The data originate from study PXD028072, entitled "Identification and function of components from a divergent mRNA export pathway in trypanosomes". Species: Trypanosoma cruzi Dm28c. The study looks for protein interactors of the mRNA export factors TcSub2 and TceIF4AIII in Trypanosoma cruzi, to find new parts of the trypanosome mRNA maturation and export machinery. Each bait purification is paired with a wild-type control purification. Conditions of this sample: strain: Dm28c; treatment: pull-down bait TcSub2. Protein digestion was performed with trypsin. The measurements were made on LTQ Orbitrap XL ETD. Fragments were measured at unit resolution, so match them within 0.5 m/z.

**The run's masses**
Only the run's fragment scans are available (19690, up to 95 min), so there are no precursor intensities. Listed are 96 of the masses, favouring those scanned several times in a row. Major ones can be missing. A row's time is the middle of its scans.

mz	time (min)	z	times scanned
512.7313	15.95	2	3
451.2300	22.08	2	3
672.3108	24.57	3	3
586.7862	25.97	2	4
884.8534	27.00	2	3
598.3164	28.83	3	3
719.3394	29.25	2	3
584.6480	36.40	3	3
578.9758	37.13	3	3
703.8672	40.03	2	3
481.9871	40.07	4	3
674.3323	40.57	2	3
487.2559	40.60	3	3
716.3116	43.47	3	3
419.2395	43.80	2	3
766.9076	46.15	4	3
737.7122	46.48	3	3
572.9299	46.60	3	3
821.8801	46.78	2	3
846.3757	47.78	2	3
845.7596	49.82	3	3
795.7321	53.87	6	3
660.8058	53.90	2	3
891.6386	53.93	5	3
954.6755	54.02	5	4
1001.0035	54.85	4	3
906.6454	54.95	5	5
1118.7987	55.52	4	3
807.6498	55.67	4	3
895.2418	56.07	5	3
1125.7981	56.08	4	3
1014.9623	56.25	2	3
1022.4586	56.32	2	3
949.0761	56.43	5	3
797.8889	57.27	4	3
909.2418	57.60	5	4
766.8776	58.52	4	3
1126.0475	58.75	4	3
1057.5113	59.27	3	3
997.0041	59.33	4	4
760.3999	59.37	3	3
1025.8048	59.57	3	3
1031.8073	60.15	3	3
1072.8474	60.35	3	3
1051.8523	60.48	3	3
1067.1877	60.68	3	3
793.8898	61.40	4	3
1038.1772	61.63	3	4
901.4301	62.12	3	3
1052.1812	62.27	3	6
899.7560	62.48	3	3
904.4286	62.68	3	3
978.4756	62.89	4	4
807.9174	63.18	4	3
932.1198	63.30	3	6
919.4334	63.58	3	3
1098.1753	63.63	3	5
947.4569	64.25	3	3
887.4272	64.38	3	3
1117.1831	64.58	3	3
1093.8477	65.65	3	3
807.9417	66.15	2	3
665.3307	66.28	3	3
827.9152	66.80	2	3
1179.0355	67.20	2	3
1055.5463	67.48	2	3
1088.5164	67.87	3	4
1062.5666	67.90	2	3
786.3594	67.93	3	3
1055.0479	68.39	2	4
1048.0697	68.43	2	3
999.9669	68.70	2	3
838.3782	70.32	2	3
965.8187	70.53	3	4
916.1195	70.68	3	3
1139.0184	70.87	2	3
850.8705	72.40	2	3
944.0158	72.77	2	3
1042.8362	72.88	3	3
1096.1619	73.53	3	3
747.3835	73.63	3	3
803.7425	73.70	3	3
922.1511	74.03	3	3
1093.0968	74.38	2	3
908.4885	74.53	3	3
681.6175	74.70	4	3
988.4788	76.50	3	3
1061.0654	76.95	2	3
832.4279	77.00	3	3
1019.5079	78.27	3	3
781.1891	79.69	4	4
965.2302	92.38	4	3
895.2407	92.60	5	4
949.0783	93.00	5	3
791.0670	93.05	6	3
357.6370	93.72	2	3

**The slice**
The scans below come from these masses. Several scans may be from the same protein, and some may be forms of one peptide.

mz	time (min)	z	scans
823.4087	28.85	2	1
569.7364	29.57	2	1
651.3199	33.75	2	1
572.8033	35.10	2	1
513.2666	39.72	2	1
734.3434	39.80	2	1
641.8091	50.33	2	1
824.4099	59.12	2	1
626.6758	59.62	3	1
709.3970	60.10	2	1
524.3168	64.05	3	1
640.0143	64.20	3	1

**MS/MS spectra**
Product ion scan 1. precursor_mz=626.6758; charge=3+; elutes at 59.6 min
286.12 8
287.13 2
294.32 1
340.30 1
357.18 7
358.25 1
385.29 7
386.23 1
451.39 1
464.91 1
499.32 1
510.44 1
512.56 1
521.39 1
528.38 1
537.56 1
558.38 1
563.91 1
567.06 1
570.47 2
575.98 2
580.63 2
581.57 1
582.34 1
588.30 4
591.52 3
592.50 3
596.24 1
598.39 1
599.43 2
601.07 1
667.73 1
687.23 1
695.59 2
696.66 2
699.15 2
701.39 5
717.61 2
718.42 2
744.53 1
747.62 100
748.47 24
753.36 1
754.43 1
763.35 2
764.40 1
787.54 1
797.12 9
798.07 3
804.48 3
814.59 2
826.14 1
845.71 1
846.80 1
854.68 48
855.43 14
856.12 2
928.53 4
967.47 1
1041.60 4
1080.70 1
Rank 1: GLDVPNVAHVIQYDLPK
Chance of being right: 0.95
Peak identities: b(3)+ (286.12); b(4)+ (385.29); b(4)+ isotope (386.23); y(13)++ (747.62); y(14)++ (797.12); y(15)++ (854.68)

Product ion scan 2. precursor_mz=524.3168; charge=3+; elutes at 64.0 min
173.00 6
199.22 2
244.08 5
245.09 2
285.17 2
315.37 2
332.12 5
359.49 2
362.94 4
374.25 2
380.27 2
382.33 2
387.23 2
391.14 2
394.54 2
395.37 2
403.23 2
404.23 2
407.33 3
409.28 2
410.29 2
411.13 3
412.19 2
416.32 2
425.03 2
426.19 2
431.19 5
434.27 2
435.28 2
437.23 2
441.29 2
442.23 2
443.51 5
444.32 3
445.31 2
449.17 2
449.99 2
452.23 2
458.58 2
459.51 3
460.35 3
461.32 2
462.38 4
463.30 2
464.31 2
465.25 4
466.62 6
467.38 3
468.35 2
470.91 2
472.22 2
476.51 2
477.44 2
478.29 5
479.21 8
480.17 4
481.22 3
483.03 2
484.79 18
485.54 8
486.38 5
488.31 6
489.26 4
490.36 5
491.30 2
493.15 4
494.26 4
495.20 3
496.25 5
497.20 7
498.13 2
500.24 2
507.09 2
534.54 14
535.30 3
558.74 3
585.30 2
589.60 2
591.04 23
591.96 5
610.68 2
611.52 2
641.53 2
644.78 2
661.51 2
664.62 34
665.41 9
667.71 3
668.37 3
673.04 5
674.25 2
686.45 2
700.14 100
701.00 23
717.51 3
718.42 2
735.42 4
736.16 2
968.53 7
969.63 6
Rank 1: TAAFLVPVVHYILK
Chance of being right: 0.99
Peak identities: b(2)+ (173.00); b(3)+ (244.08); b(4)+ (391.14); y(8)++ (484.79); y(9)++ (534.54); y(10)++ (591.04); y(11)++ (664.62); y(12)++ (700.14); y(13)++ (735.42); y(8)+ (968.53)

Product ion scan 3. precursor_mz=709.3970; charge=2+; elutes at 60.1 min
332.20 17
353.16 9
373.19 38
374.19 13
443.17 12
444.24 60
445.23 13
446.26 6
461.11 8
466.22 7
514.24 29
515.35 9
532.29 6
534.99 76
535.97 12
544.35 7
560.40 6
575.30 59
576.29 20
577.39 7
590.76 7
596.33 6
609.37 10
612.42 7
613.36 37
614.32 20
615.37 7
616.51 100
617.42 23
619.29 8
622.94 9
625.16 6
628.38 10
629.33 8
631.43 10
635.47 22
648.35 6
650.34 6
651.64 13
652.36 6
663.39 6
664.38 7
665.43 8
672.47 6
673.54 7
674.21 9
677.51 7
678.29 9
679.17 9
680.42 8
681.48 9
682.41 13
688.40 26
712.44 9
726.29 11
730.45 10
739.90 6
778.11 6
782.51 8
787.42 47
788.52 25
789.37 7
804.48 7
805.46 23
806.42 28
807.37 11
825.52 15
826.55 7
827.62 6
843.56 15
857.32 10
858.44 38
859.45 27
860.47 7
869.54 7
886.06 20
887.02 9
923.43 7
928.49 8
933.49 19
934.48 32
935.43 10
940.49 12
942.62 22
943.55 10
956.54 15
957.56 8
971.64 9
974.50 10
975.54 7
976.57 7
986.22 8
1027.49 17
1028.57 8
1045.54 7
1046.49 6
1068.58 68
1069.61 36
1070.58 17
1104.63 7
Rank 1: VSYPIAVIMAPTR
Chance of being right: 0.99
Peak identities: b(3)-H2O+ (332.20); y(3)+ (373.19); y(3)+ isotope (374.19); y(4)+ (444.24); y(4)+ isotope (445.23); a(5)+ (532.29); y(10)++ (534.99); b(5)+ (560.40); y(5)+ (575.30); y(5)+ isotope (576.29); b(6)-H2O+ (613.36); y(11)++ (616.51); b(6)+ (631.43); y(6)+ (688.40); b(7)-H2O+ (712.44); b(7)+ (730.45); y(7)+ (787.42); y(7)+ isotope (788.52); b(8)-H2O+ (825.52); b(8)-H2O+ isotope (826.55); b(8)+ (843.56); y(8)+ (858.44); b(9)-H2O+ (956.54); b(9)-H2O+ isotope (957.56); y(9)+ (971.64); b(9)+ (974.50); b(9)+ isotope (975.54); b(10)-H2O+ (1027.49); b(10)-H2O+ isotope (1028.57); b(10)+ (1045.54); y(10)+ (1068.58); y(10)+ isotope (1069.61)

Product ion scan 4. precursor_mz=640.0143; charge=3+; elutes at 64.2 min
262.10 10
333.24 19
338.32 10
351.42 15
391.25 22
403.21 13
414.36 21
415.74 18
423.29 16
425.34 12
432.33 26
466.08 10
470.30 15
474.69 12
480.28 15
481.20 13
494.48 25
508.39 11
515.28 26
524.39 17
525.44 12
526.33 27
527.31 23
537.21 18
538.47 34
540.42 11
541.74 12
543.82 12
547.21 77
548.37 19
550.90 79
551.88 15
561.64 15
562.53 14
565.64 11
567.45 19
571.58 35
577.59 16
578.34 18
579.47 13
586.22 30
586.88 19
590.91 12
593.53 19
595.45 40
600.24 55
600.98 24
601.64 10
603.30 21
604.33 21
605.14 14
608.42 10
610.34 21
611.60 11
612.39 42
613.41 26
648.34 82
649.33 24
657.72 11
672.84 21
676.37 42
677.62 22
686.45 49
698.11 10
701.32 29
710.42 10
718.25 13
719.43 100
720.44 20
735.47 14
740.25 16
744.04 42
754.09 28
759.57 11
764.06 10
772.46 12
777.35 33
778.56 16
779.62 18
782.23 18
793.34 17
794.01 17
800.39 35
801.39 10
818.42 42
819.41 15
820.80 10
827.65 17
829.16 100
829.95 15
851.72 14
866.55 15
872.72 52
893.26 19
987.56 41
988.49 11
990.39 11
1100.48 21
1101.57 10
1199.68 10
Rank 1: DFKDGITPILVATDVASR
Chance of being right: 0.99
Peak identities: y(2)+ (262.10); y(3)+ (333.24); b(3)+ (391.25); y(4)+ (432.33); b(9)++ (494.48); y(5)+ (547.21); y(5)+ isotope (548.37); b(10)++ (550.90); y(11)++ (571.58); b(11)++ (600.24); y(6)+ (648.34); y(6)+ isotope (649.33); b(6)+ (676.37); b(13)++ (686.45); y(7)+ (719.43); y(7)+ isotope (720.44); b(14)++ (744.04); b(7)+ (777.35); y(8)+ (818.42); y(8)+ isotope (819.41); b(16)++ (829.16); b(17)++ (872.72); b(9)+ (987.56); b(9)+ isotope (988.49); b(11)+ (1199.68)

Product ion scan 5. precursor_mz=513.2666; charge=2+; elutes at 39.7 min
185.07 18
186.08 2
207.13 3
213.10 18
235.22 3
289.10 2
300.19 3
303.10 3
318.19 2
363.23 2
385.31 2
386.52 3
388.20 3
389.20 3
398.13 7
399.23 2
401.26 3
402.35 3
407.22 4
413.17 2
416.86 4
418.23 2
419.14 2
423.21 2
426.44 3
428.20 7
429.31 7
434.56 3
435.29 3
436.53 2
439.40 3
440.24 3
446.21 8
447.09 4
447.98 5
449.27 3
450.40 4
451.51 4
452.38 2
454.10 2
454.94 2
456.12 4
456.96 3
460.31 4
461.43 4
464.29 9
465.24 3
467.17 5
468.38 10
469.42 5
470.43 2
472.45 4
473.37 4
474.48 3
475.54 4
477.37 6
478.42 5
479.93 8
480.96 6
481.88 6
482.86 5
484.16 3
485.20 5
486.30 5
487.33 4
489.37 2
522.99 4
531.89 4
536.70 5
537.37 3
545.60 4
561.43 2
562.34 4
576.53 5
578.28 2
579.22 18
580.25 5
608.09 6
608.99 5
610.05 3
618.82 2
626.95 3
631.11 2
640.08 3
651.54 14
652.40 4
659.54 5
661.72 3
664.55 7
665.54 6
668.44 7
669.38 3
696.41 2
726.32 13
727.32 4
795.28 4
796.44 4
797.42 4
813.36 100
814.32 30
Rank 1: LVSFDTTSR
Chance of being right: 0.99
Peak identities: a(2)+ (185.07); b(2)+ (213.10); b(3)+ (300.19); y(3)+ (363.23); y(4)-H2O+ (446.21); y(4)+ (464.29); y(4)+ isotope (465.24); y(5)+ (579.22); y(5)+ isotope (580.25); y(6)+ (726.32); y(6)+ isotope (727.32); y(7)+ (813.36); y(7)+ isotope (814.32)

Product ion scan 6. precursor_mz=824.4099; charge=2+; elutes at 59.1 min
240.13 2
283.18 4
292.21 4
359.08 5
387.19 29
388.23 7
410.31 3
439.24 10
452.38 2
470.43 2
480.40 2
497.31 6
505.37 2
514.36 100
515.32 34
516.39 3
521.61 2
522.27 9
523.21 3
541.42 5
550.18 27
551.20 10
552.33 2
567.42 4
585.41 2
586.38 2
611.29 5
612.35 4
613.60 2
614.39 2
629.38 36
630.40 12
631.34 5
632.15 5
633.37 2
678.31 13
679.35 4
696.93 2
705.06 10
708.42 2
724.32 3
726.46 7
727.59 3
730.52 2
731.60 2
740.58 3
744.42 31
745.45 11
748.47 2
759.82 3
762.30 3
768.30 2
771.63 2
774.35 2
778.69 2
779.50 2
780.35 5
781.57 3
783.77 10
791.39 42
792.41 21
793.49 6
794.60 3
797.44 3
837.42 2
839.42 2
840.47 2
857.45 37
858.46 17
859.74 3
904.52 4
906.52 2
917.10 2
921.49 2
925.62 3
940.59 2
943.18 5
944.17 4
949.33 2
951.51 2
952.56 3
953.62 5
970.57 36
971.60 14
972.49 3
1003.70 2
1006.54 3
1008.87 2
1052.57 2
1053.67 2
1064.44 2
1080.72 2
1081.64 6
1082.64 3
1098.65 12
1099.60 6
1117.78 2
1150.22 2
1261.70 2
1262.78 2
Rank 1: [Gln->pyro-Glu]-QQFYQLLDDPNKR
Chance of being right: 0.99
Peak identities: b(2)+ (240.13); b(3)+ (387.19); b(3)+ isotope (388.23); y(4)-NH3+ (497.31); y(4)+ (514.36); y(4)+ isotope (515.32); a(4)+ (522.27); b(4)+ (550.18); b(4)+ isotope (551.20); y(5)-H2O+ (611.29); y(5)+ (629.38); y(5)+ isotope (630.40); b(5)+ (678.31); b(5)+ isotope (679.35); y(11)++ (705.06); y(6)-H2O+ (726.46); y(6)-H2O+ isotope (727.59); y(6)+ (744.42); y(6)+ isotope (745.45); b(6)-NH3+ (774.35); b(6)+ (791.39); b(6)+ isotope (792.41); y(7)-H2O+ (839.42); y(7)+ (857.45); y(7)+ isotope (858.46); b(7)+ (904.52); y(8)-H2O+ (952.56); y(8)-NH3+ (953.62); y(8)+ (970.57); y(8)+ isotope (971.60); y(9)-NH3+ (1081.64); y(9)-NH3+ isotope (1082.64); y(9)+ (1098.65); y(9)+ isotope (1099.60)

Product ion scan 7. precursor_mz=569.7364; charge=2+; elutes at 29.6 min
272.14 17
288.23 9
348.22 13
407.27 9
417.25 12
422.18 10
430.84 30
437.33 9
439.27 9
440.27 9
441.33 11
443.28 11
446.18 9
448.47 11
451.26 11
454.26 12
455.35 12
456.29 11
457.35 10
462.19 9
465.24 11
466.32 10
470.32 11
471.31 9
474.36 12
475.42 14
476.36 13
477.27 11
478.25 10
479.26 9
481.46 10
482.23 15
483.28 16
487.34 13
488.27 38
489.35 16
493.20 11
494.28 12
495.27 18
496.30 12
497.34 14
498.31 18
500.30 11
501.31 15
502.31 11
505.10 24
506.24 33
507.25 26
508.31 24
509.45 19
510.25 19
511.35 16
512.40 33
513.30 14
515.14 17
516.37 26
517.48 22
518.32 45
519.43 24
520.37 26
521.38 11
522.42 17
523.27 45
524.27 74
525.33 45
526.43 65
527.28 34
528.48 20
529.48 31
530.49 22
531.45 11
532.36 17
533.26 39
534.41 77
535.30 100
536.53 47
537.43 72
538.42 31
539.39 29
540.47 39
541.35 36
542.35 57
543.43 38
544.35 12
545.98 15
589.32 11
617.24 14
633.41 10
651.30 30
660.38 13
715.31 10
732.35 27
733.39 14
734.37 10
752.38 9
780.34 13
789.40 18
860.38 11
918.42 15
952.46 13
Rank 1: DAGDEYSEPR
Chance of being right: 0.85
Lower-ranked matches: anything else, 0.15
Peak identities: y(2)+ (272.14); y(4)+ or b(5)+ (488.27); y(9)++ (512.40); y(5)+ (651.30); y(6)+ (780.34); y(8)+ (952.46)

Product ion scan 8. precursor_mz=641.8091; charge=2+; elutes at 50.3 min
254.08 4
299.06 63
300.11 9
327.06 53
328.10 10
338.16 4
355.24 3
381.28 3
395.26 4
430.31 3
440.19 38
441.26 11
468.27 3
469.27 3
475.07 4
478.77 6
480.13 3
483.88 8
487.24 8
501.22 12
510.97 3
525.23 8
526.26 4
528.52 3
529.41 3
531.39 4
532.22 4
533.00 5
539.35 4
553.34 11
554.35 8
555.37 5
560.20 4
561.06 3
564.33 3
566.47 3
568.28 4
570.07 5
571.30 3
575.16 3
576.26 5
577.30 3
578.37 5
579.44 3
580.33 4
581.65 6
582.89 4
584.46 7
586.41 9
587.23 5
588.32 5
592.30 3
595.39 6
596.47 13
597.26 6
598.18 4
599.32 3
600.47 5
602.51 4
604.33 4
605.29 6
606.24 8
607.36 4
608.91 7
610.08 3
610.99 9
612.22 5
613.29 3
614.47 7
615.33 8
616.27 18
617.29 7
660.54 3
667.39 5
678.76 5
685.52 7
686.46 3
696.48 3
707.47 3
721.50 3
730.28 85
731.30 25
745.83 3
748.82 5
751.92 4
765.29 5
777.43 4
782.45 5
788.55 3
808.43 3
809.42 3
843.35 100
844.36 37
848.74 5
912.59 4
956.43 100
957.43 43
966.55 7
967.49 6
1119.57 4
Rank 1: YYIINDYYR
Chance of being right: 0.99
Peak identities: a(2)+ (299.06); b(2)+ (327.06); y(2)+ (338.16); b(3)+ (440.19); b(3)+ isotope (441.26); y(3)+ (501.22); b(4)+ (553.34); y(4)+ (616.27); y(4)+ isotope (617.29); b(5)+ (667.39); y(5)+ (730.28); y(5)+ isotope (731.30); b(6)-NH3+ (765.29); y(6)+ (843.35); y(6)+ isotope (844.36); y(7)+ (956.43); y(7)+ isotope (957.43); y(8)+ (1119.57)

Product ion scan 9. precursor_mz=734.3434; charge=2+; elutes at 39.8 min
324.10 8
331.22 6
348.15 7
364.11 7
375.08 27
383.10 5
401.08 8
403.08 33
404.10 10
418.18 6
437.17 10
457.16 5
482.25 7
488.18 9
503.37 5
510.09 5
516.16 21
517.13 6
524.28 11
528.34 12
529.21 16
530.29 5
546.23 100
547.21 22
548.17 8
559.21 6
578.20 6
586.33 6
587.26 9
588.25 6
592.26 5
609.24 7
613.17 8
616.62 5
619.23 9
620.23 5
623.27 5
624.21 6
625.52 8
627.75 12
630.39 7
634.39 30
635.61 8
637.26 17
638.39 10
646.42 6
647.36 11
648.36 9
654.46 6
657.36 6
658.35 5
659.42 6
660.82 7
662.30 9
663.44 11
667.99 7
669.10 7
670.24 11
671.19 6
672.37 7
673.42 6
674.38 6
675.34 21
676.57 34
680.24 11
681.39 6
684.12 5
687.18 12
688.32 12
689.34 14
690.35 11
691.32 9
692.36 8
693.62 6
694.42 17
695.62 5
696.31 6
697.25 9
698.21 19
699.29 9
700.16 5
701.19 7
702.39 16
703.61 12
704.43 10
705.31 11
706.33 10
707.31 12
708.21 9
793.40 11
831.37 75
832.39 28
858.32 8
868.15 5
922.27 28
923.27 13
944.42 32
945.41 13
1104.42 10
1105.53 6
Rank 1: AEYC[Carbamidomethyl]IVGEPTSNK
Chance of being right: 0.95
Peak identities: y(3)+ (348.15); b(3)+ (364.11); b(4)+ (524.28); y(5)-NH3+ (529.21); y(5)-NH3+ isotope (530.29); y(5)+ (546.23); y(5)+ isotope (547.21); a(5)+ (609.24); b(5)-H2O+ (619.23); y(11)++ (634.39); b(5)+ (637.26); y(6)-H2O+ (657.36); y(6)+ (675.34); b(7)+ (793.40); y(8)+ (831.37); y(8)+ isotope (832.39); b(8)+ (922.27); b(8)+ isotope (923.27); y(9)+ (944.42); y(9)+ isotope (945.41); y(10)+ (1104.42); y(10)+ isotope (1105.53)

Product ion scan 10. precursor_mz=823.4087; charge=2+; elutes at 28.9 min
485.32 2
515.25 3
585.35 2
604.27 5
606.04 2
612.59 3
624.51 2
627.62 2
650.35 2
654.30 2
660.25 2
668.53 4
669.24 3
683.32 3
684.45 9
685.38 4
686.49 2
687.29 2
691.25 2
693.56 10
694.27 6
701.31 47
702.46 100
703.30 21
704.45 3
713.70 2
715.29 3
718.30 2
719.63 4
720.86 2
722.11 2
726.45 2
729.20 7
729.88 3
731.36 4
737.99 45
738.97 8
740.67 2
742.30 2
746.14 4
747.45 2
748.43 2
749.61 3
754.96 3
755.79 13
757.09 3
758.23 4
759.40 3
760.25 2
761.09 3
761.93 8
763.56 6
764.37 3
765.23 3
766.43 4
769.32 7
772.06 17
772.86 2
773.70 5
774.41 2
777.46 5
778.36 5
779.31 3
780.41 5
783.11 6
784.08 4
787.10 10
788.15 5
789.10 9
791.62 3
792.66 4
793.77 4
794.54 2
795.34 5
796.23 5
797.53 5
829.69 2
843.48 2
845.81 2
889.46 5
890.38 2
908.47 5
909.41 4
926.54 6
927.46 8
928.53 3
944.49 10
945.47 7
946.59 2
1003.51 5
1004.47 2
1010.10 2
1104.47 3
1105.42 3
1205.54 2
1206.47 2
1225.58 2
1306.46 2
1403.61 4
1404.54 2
Rank 1: AVAPTTTNSTPPSSDAK picked at isotope +1
Chance of being right: 0.99
Peak identities: y(6)+ (604.27); y(7)-H2O+ (683.32); y(7)-NH3+ (684.45); y(7)-NH3+ isotope (685.38); y(14)-H2O++ (693.56); y(7)+ (701.31); y(14)++ (702.46); y(15)++ (737.99); b(9)+ (843.48); y(9)+ (889.46); y(9)+ isotope (890.38); b(10)-H2O+ (926.54); b(10)-NH3+ (927.46); b(10)-NH3+ isotope (928.53); b(10)+ (944.49); b(10)+ isotope (945.47); y(10)+ (1003.51); y(10)+ isotope (1004.47); y(11)+ (1104.47); y(12)+ (1205.54); b(13)+ (1225.58); y(14)+ (1403.61); y(14)+ isotope (1404.54)

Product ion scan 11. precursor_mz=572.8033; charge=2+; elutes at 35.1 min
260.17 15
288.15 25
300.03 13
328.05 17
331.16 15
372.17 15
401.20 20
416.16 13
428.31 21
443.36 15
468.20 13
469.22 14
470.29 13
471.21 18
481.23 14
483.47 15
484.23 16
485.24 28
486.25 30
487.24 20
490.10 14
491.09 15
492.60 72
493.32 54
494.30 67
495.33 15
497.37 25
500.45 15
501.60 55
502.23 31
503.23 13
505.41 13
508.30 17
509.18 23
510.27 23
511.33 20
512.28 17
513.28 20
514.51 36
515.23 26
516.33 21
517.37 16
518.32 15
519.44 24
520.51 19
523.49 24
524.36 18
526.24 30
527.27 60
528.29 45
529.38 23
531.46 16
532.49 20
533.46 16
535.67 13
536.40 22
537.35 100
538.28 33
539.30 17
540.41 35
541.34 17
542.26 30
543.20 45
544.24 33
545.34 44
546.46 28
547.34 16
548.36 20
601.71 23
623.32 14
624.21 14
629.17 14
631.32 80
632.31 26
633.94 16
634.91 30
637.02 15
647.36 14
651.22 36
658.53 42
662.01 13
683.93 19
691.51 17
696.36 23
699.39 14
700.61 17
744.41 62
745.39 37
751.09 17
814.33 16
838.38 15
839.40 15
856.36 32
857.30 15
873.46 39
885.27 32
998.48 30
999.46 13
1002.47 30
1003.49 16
Rank 1: AAEELHYALK
Chance of being right: 0.99
Peak identities: y(2)+ (260.17); y(3)+ (331.16); b(4)+ (401.20); y(4)+ (494.30); y(4)+ isotope (495.33); y(8)++ (502.23); y(9)++ (537.35); y(5)+ (631.32); y(5)+ isotope (632.31); b(6)+ (651.22); y(6)+ (744.41); y(6)+ isotope (745.39); b(7)+ (814.33); y(7)+ (873.46); b(8)+ (885.27); b(9)+ (998.48); b(9)+ isotope (999.46); y(8)+ (1002.47); y(8)+ isotope (1003.49)

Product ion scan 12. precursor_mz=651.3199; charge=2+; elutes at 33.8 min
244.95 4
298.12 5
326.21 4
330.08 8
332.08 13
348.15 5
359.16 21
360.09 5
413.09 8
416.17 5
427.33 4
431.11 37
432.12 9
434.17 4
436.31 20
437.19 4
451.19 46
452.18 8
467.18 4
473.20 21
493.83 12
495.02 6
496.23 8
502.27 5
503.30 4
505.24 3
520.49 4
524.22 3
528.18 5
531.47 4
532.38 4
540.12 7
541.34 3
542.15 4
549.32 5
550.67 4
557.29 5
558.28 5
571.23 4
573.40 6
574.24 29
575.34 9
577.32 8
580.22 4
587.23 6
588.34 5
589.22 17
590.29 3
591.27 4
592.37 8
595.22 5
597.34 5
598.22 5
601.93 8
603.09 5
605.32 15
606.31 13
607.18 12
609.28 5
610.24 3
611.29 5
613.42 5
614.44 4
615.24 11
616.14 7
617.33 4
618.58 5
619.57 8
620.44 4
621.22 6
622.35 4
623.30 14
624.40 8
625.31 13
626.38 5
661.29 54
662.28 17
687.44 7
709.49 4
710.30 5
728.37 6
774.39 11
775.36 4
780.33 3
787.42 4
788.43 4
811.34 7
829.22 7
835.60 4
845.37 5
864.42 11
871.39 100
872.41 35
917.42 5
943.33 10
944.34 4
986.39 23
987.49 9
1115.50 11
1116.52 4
Rank 1: VSEDPISTNPSR
Chance of being right: 0.99
Peak identities: b(3)-H2O+ (298.12); y(3)+ (359.16); y(3)+ isotope (360.09); b(4)-H2O+ (413.09); b(4)+ (431.11); b(4)+ isotope (432.12); y(8)++ (436.31); y(4)+ (473.20); y(9)++ (493.83); b(5)+ (528.18); y(5)+ (574.24); y(5)+ isotope (575.34); b(6)-H2O+ (623.30); y(6)+ (661.29); y(6)+ isotope (662.28); b(7)-H2O+ (710.30); b(7)+ (728.37); y(7)+ (774.39); y(7)+ isotope (775.36); b(8)-H2O+ (811.34); y(8)+ (871.39); y(8)+ isotope (872.41); b(9)+ (943.33); b(9)+ isotope (944.34); y(9)+ (986.39); y(9)+ isotope (987.49); y(10)+ (1115.50); y(10)+ isotope (1116.52)

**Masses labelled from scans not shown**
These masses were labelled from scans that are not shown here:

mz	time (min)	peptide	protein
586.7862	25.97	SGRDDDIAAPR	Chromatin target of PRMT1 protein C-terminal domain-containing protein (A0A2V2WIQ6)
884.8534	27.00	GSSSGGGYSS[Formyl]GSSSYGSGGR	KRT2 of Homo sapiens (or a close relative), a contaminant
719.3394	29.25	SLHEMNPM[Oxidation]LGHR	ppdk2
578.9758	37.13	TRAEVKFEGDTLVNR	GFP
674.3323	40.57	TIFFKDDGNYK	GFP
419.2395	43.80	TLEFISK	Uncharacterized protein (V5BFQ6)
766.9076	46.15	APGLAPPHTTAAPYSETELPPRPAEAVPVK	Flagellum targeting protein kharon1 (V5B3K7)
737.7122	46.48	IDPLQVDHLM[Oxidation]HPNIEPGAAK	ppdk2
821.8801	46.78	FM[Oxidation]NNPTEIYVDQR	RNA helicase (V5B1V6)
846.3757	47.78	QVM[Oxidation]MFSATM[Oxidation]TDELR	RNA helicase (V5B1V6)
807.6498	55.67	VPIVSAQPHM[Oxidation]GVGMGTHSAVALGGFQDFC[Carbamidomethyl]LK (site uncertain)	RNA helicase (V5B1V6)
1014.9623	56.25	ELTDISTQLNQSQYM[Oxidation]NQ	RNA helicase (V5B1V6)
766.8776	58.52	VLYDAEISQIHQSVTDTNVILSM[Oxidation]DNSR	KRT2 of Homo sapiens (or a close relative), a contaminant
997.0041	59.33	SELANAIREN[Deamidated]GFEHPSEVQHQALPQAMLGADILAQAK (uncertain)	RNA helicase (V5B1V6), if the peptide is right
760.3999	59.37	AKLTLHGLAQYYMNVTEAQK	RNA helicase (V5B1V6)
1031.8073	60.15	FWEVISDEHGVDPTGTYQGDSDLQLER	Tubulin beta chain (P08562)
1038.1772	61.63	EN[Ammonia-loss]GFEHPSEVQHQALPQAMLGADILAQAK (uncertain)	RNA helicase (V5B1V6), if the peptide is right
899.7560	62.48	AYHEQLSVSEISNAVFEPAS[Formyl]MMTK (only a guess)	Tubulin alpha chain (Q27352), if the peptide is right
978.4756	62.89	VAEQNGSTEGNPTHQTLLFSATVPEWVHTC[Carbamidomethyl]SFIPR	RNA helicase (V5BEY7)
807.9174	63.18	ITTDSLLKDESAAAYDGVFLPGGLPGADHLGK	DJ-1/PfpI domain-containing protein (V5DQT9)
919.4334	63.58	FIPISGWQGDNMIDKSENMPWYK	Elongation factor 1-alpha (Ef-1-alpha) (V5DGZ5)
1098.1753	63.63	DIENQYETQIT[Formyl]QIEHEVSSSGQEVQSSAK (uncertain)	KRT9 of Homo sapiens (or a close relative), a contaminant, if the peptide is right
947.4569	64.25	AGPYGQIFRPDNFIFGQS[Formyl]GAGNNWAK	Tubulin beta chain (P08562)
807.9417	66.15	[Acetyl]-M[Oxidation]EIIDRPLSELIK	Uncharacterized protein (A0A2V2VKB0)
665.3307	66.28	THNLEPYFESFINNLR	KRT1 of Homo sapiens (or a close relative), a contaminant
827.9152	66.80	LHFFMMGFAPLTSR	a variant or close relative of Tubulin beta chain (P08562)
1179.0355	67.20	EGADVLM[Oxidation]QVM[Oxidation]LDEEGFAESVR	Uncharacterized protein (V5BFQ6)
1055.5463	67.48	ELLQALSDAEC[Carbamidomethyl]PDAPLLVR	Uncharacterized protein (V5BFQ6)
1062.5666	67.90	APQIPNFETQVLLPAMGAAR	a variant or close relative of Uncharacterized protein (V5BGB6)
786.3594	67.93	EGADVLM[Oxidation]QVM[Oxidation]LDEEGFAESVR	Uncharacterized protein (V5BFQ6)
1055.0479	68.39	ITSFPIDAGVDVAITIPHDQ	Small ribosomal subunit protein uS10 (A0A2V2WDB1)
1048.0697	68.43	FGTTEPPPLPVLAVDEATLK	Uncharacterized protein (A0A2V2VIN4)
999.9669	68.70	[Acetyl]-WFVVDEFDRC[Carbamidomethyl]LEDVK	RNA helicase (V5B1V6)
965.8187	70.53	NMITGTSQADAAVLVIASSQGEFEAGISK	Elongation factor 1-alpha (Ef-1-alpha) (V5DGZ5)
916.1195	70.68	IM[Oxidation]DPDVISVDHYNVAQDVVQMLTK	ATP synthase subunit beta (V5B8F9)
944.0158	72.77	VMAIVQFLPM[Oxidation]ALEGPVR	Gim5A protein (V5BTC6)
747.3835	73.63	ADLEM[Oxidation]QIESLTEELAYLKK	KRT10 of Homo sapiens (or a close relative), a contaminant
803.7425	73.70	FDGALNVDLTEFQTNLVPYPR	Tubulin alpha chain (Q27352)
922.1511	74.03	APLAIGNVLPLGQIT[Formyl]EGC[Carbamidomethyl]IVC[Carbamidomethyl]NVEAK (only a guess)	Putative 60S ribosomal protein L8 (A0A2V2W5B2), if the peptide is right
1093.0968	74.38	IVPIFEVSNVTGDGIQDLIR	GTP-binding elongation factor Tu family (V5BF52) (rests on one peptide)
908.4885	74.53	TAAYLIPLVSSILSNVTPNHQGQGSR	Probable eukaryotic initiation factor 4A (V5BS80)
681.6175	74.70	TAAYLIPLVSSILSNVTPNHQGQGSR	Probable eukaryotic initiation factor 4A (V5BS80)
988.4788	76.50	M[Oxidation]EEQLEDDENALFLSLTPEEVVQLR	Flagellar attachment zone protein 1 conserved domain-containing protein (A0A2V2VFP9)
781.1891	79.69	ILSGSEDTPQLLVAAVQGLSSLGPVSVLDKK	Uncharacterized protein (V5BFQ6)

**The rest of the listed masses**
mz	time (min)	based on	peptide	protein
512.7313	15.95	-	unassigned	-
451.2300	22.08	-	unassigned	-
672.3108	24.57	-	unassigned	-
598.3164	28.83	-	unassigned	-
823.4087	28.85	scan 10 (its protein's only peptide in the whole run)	AVAPTTTNSTPPSSDAK picked at isotope +1	Pre-mRNA-splicing factor 18 (A0A2V2UYK9) (rests on one peptide)
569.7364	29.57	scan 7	DAGDEYSEPR	Probable eukaryotic initiation factor 4A (A0A2V2W284)
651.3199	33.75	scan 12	VSEDPISTNPSR	Probable eukaryotic initiation factor 4A (A0A2V2W284)
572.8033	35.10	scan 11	AAEELHYALK	Probable eukaryotic initiation factor 4A (A0A2V2W284)
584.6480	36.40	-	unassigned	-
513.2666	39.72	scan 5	LVSFDTTSR	Glutamamyl carboxypeptidase (V5D9A3)
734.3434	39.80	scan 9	AEYC[Carbamidomethyl]IVGEPTSNK	Glutamamyl carboxypeptidase (V5D9A3)
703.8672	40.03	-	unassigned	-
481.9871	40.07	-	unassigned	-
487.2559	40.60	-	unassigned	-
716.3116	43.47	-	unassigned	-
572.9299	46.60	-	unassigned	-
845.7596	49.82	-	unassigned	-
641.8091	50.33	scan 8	YYIINDYYR	NTF2-related export protein (Q4DV68)
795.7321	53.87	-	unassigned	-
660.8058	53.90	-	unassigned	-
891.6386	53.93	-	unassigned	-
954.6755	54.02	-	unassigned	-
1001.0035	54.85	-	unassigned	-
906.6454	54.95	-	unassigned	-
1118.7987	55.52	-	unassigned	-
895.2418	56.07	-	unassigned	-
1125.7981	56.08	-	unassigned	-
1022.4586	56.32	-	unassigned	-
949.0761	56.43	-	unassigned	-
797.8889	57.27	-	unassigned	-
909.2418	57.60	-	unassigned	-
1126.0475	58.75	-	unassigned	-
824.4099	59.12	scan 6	[Gln->pyro-Glu]-QQFYQLLDDPNKR	NTF2-related export protein (Q4DV68)
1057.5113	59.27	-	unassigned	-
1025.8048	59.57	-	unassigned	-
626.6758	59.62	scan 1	GLDVPNVAHVIQYDLPK	Probable eukaryotic initiation factor 4A (A0A2V2W284)
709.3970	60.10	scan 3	VSYPIAVIMAPTR	Probable eukaryotic initiation factor 4A (A0A2V2W284)
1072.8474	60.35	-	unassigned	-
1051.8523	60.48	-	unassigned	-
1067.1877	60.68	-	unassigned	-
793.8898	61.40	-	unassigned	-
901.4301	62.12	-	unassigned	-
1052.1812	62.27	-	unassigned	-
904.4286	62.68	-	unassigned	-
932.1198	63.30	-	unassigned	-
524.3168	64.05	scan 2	TAAFLVPVVHYILK	Probable eukaryotic initiation factor 4A (A0A2V2W284)
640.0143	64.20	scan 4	DFKDGITPILVATDVASR	Probable eukaryotic initiation factor 4A (A0A2V2W284)
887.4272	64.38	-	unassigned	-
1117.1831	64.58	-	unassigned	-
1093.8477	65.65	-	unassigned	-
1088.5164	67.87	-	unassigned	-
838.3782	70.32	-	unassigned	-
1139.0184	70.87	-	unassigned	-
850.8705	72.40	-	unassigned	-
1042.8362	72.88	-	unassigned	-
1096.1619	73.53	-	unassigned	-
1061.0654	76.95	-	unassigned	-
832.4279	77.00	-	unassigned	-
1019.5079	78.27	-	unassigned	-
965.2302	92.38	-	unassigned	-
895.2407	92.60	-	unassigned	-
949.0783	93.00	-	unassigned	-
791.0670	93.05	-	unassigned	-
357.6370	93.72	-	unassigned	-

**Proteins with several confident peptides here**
- Scans 1, 2, 3, 4, 7, 11 and 12: 7 peptides of Probable eukaryotic initiation factor 4A (C4B63_2g782, A0A2V2W284). These scans cover residues 147-156, 280-291, 393-406, 416-428, 603-612 and 636-670 of its 810 residues.
- Scans 5 and 9: 2 peptides of Glutamamyl carboxypeptidase (TCDM_07976, V5D9A3). These scans cover residues 10-18 and 157-169 of its 394 residues.
- Scans 6 and 8: 2 peptides of NTF2-related export protein (Tc00.1047053508173.180, Q4DV68). These scans cover residues 19-31 and 121-129 of its 135 residues.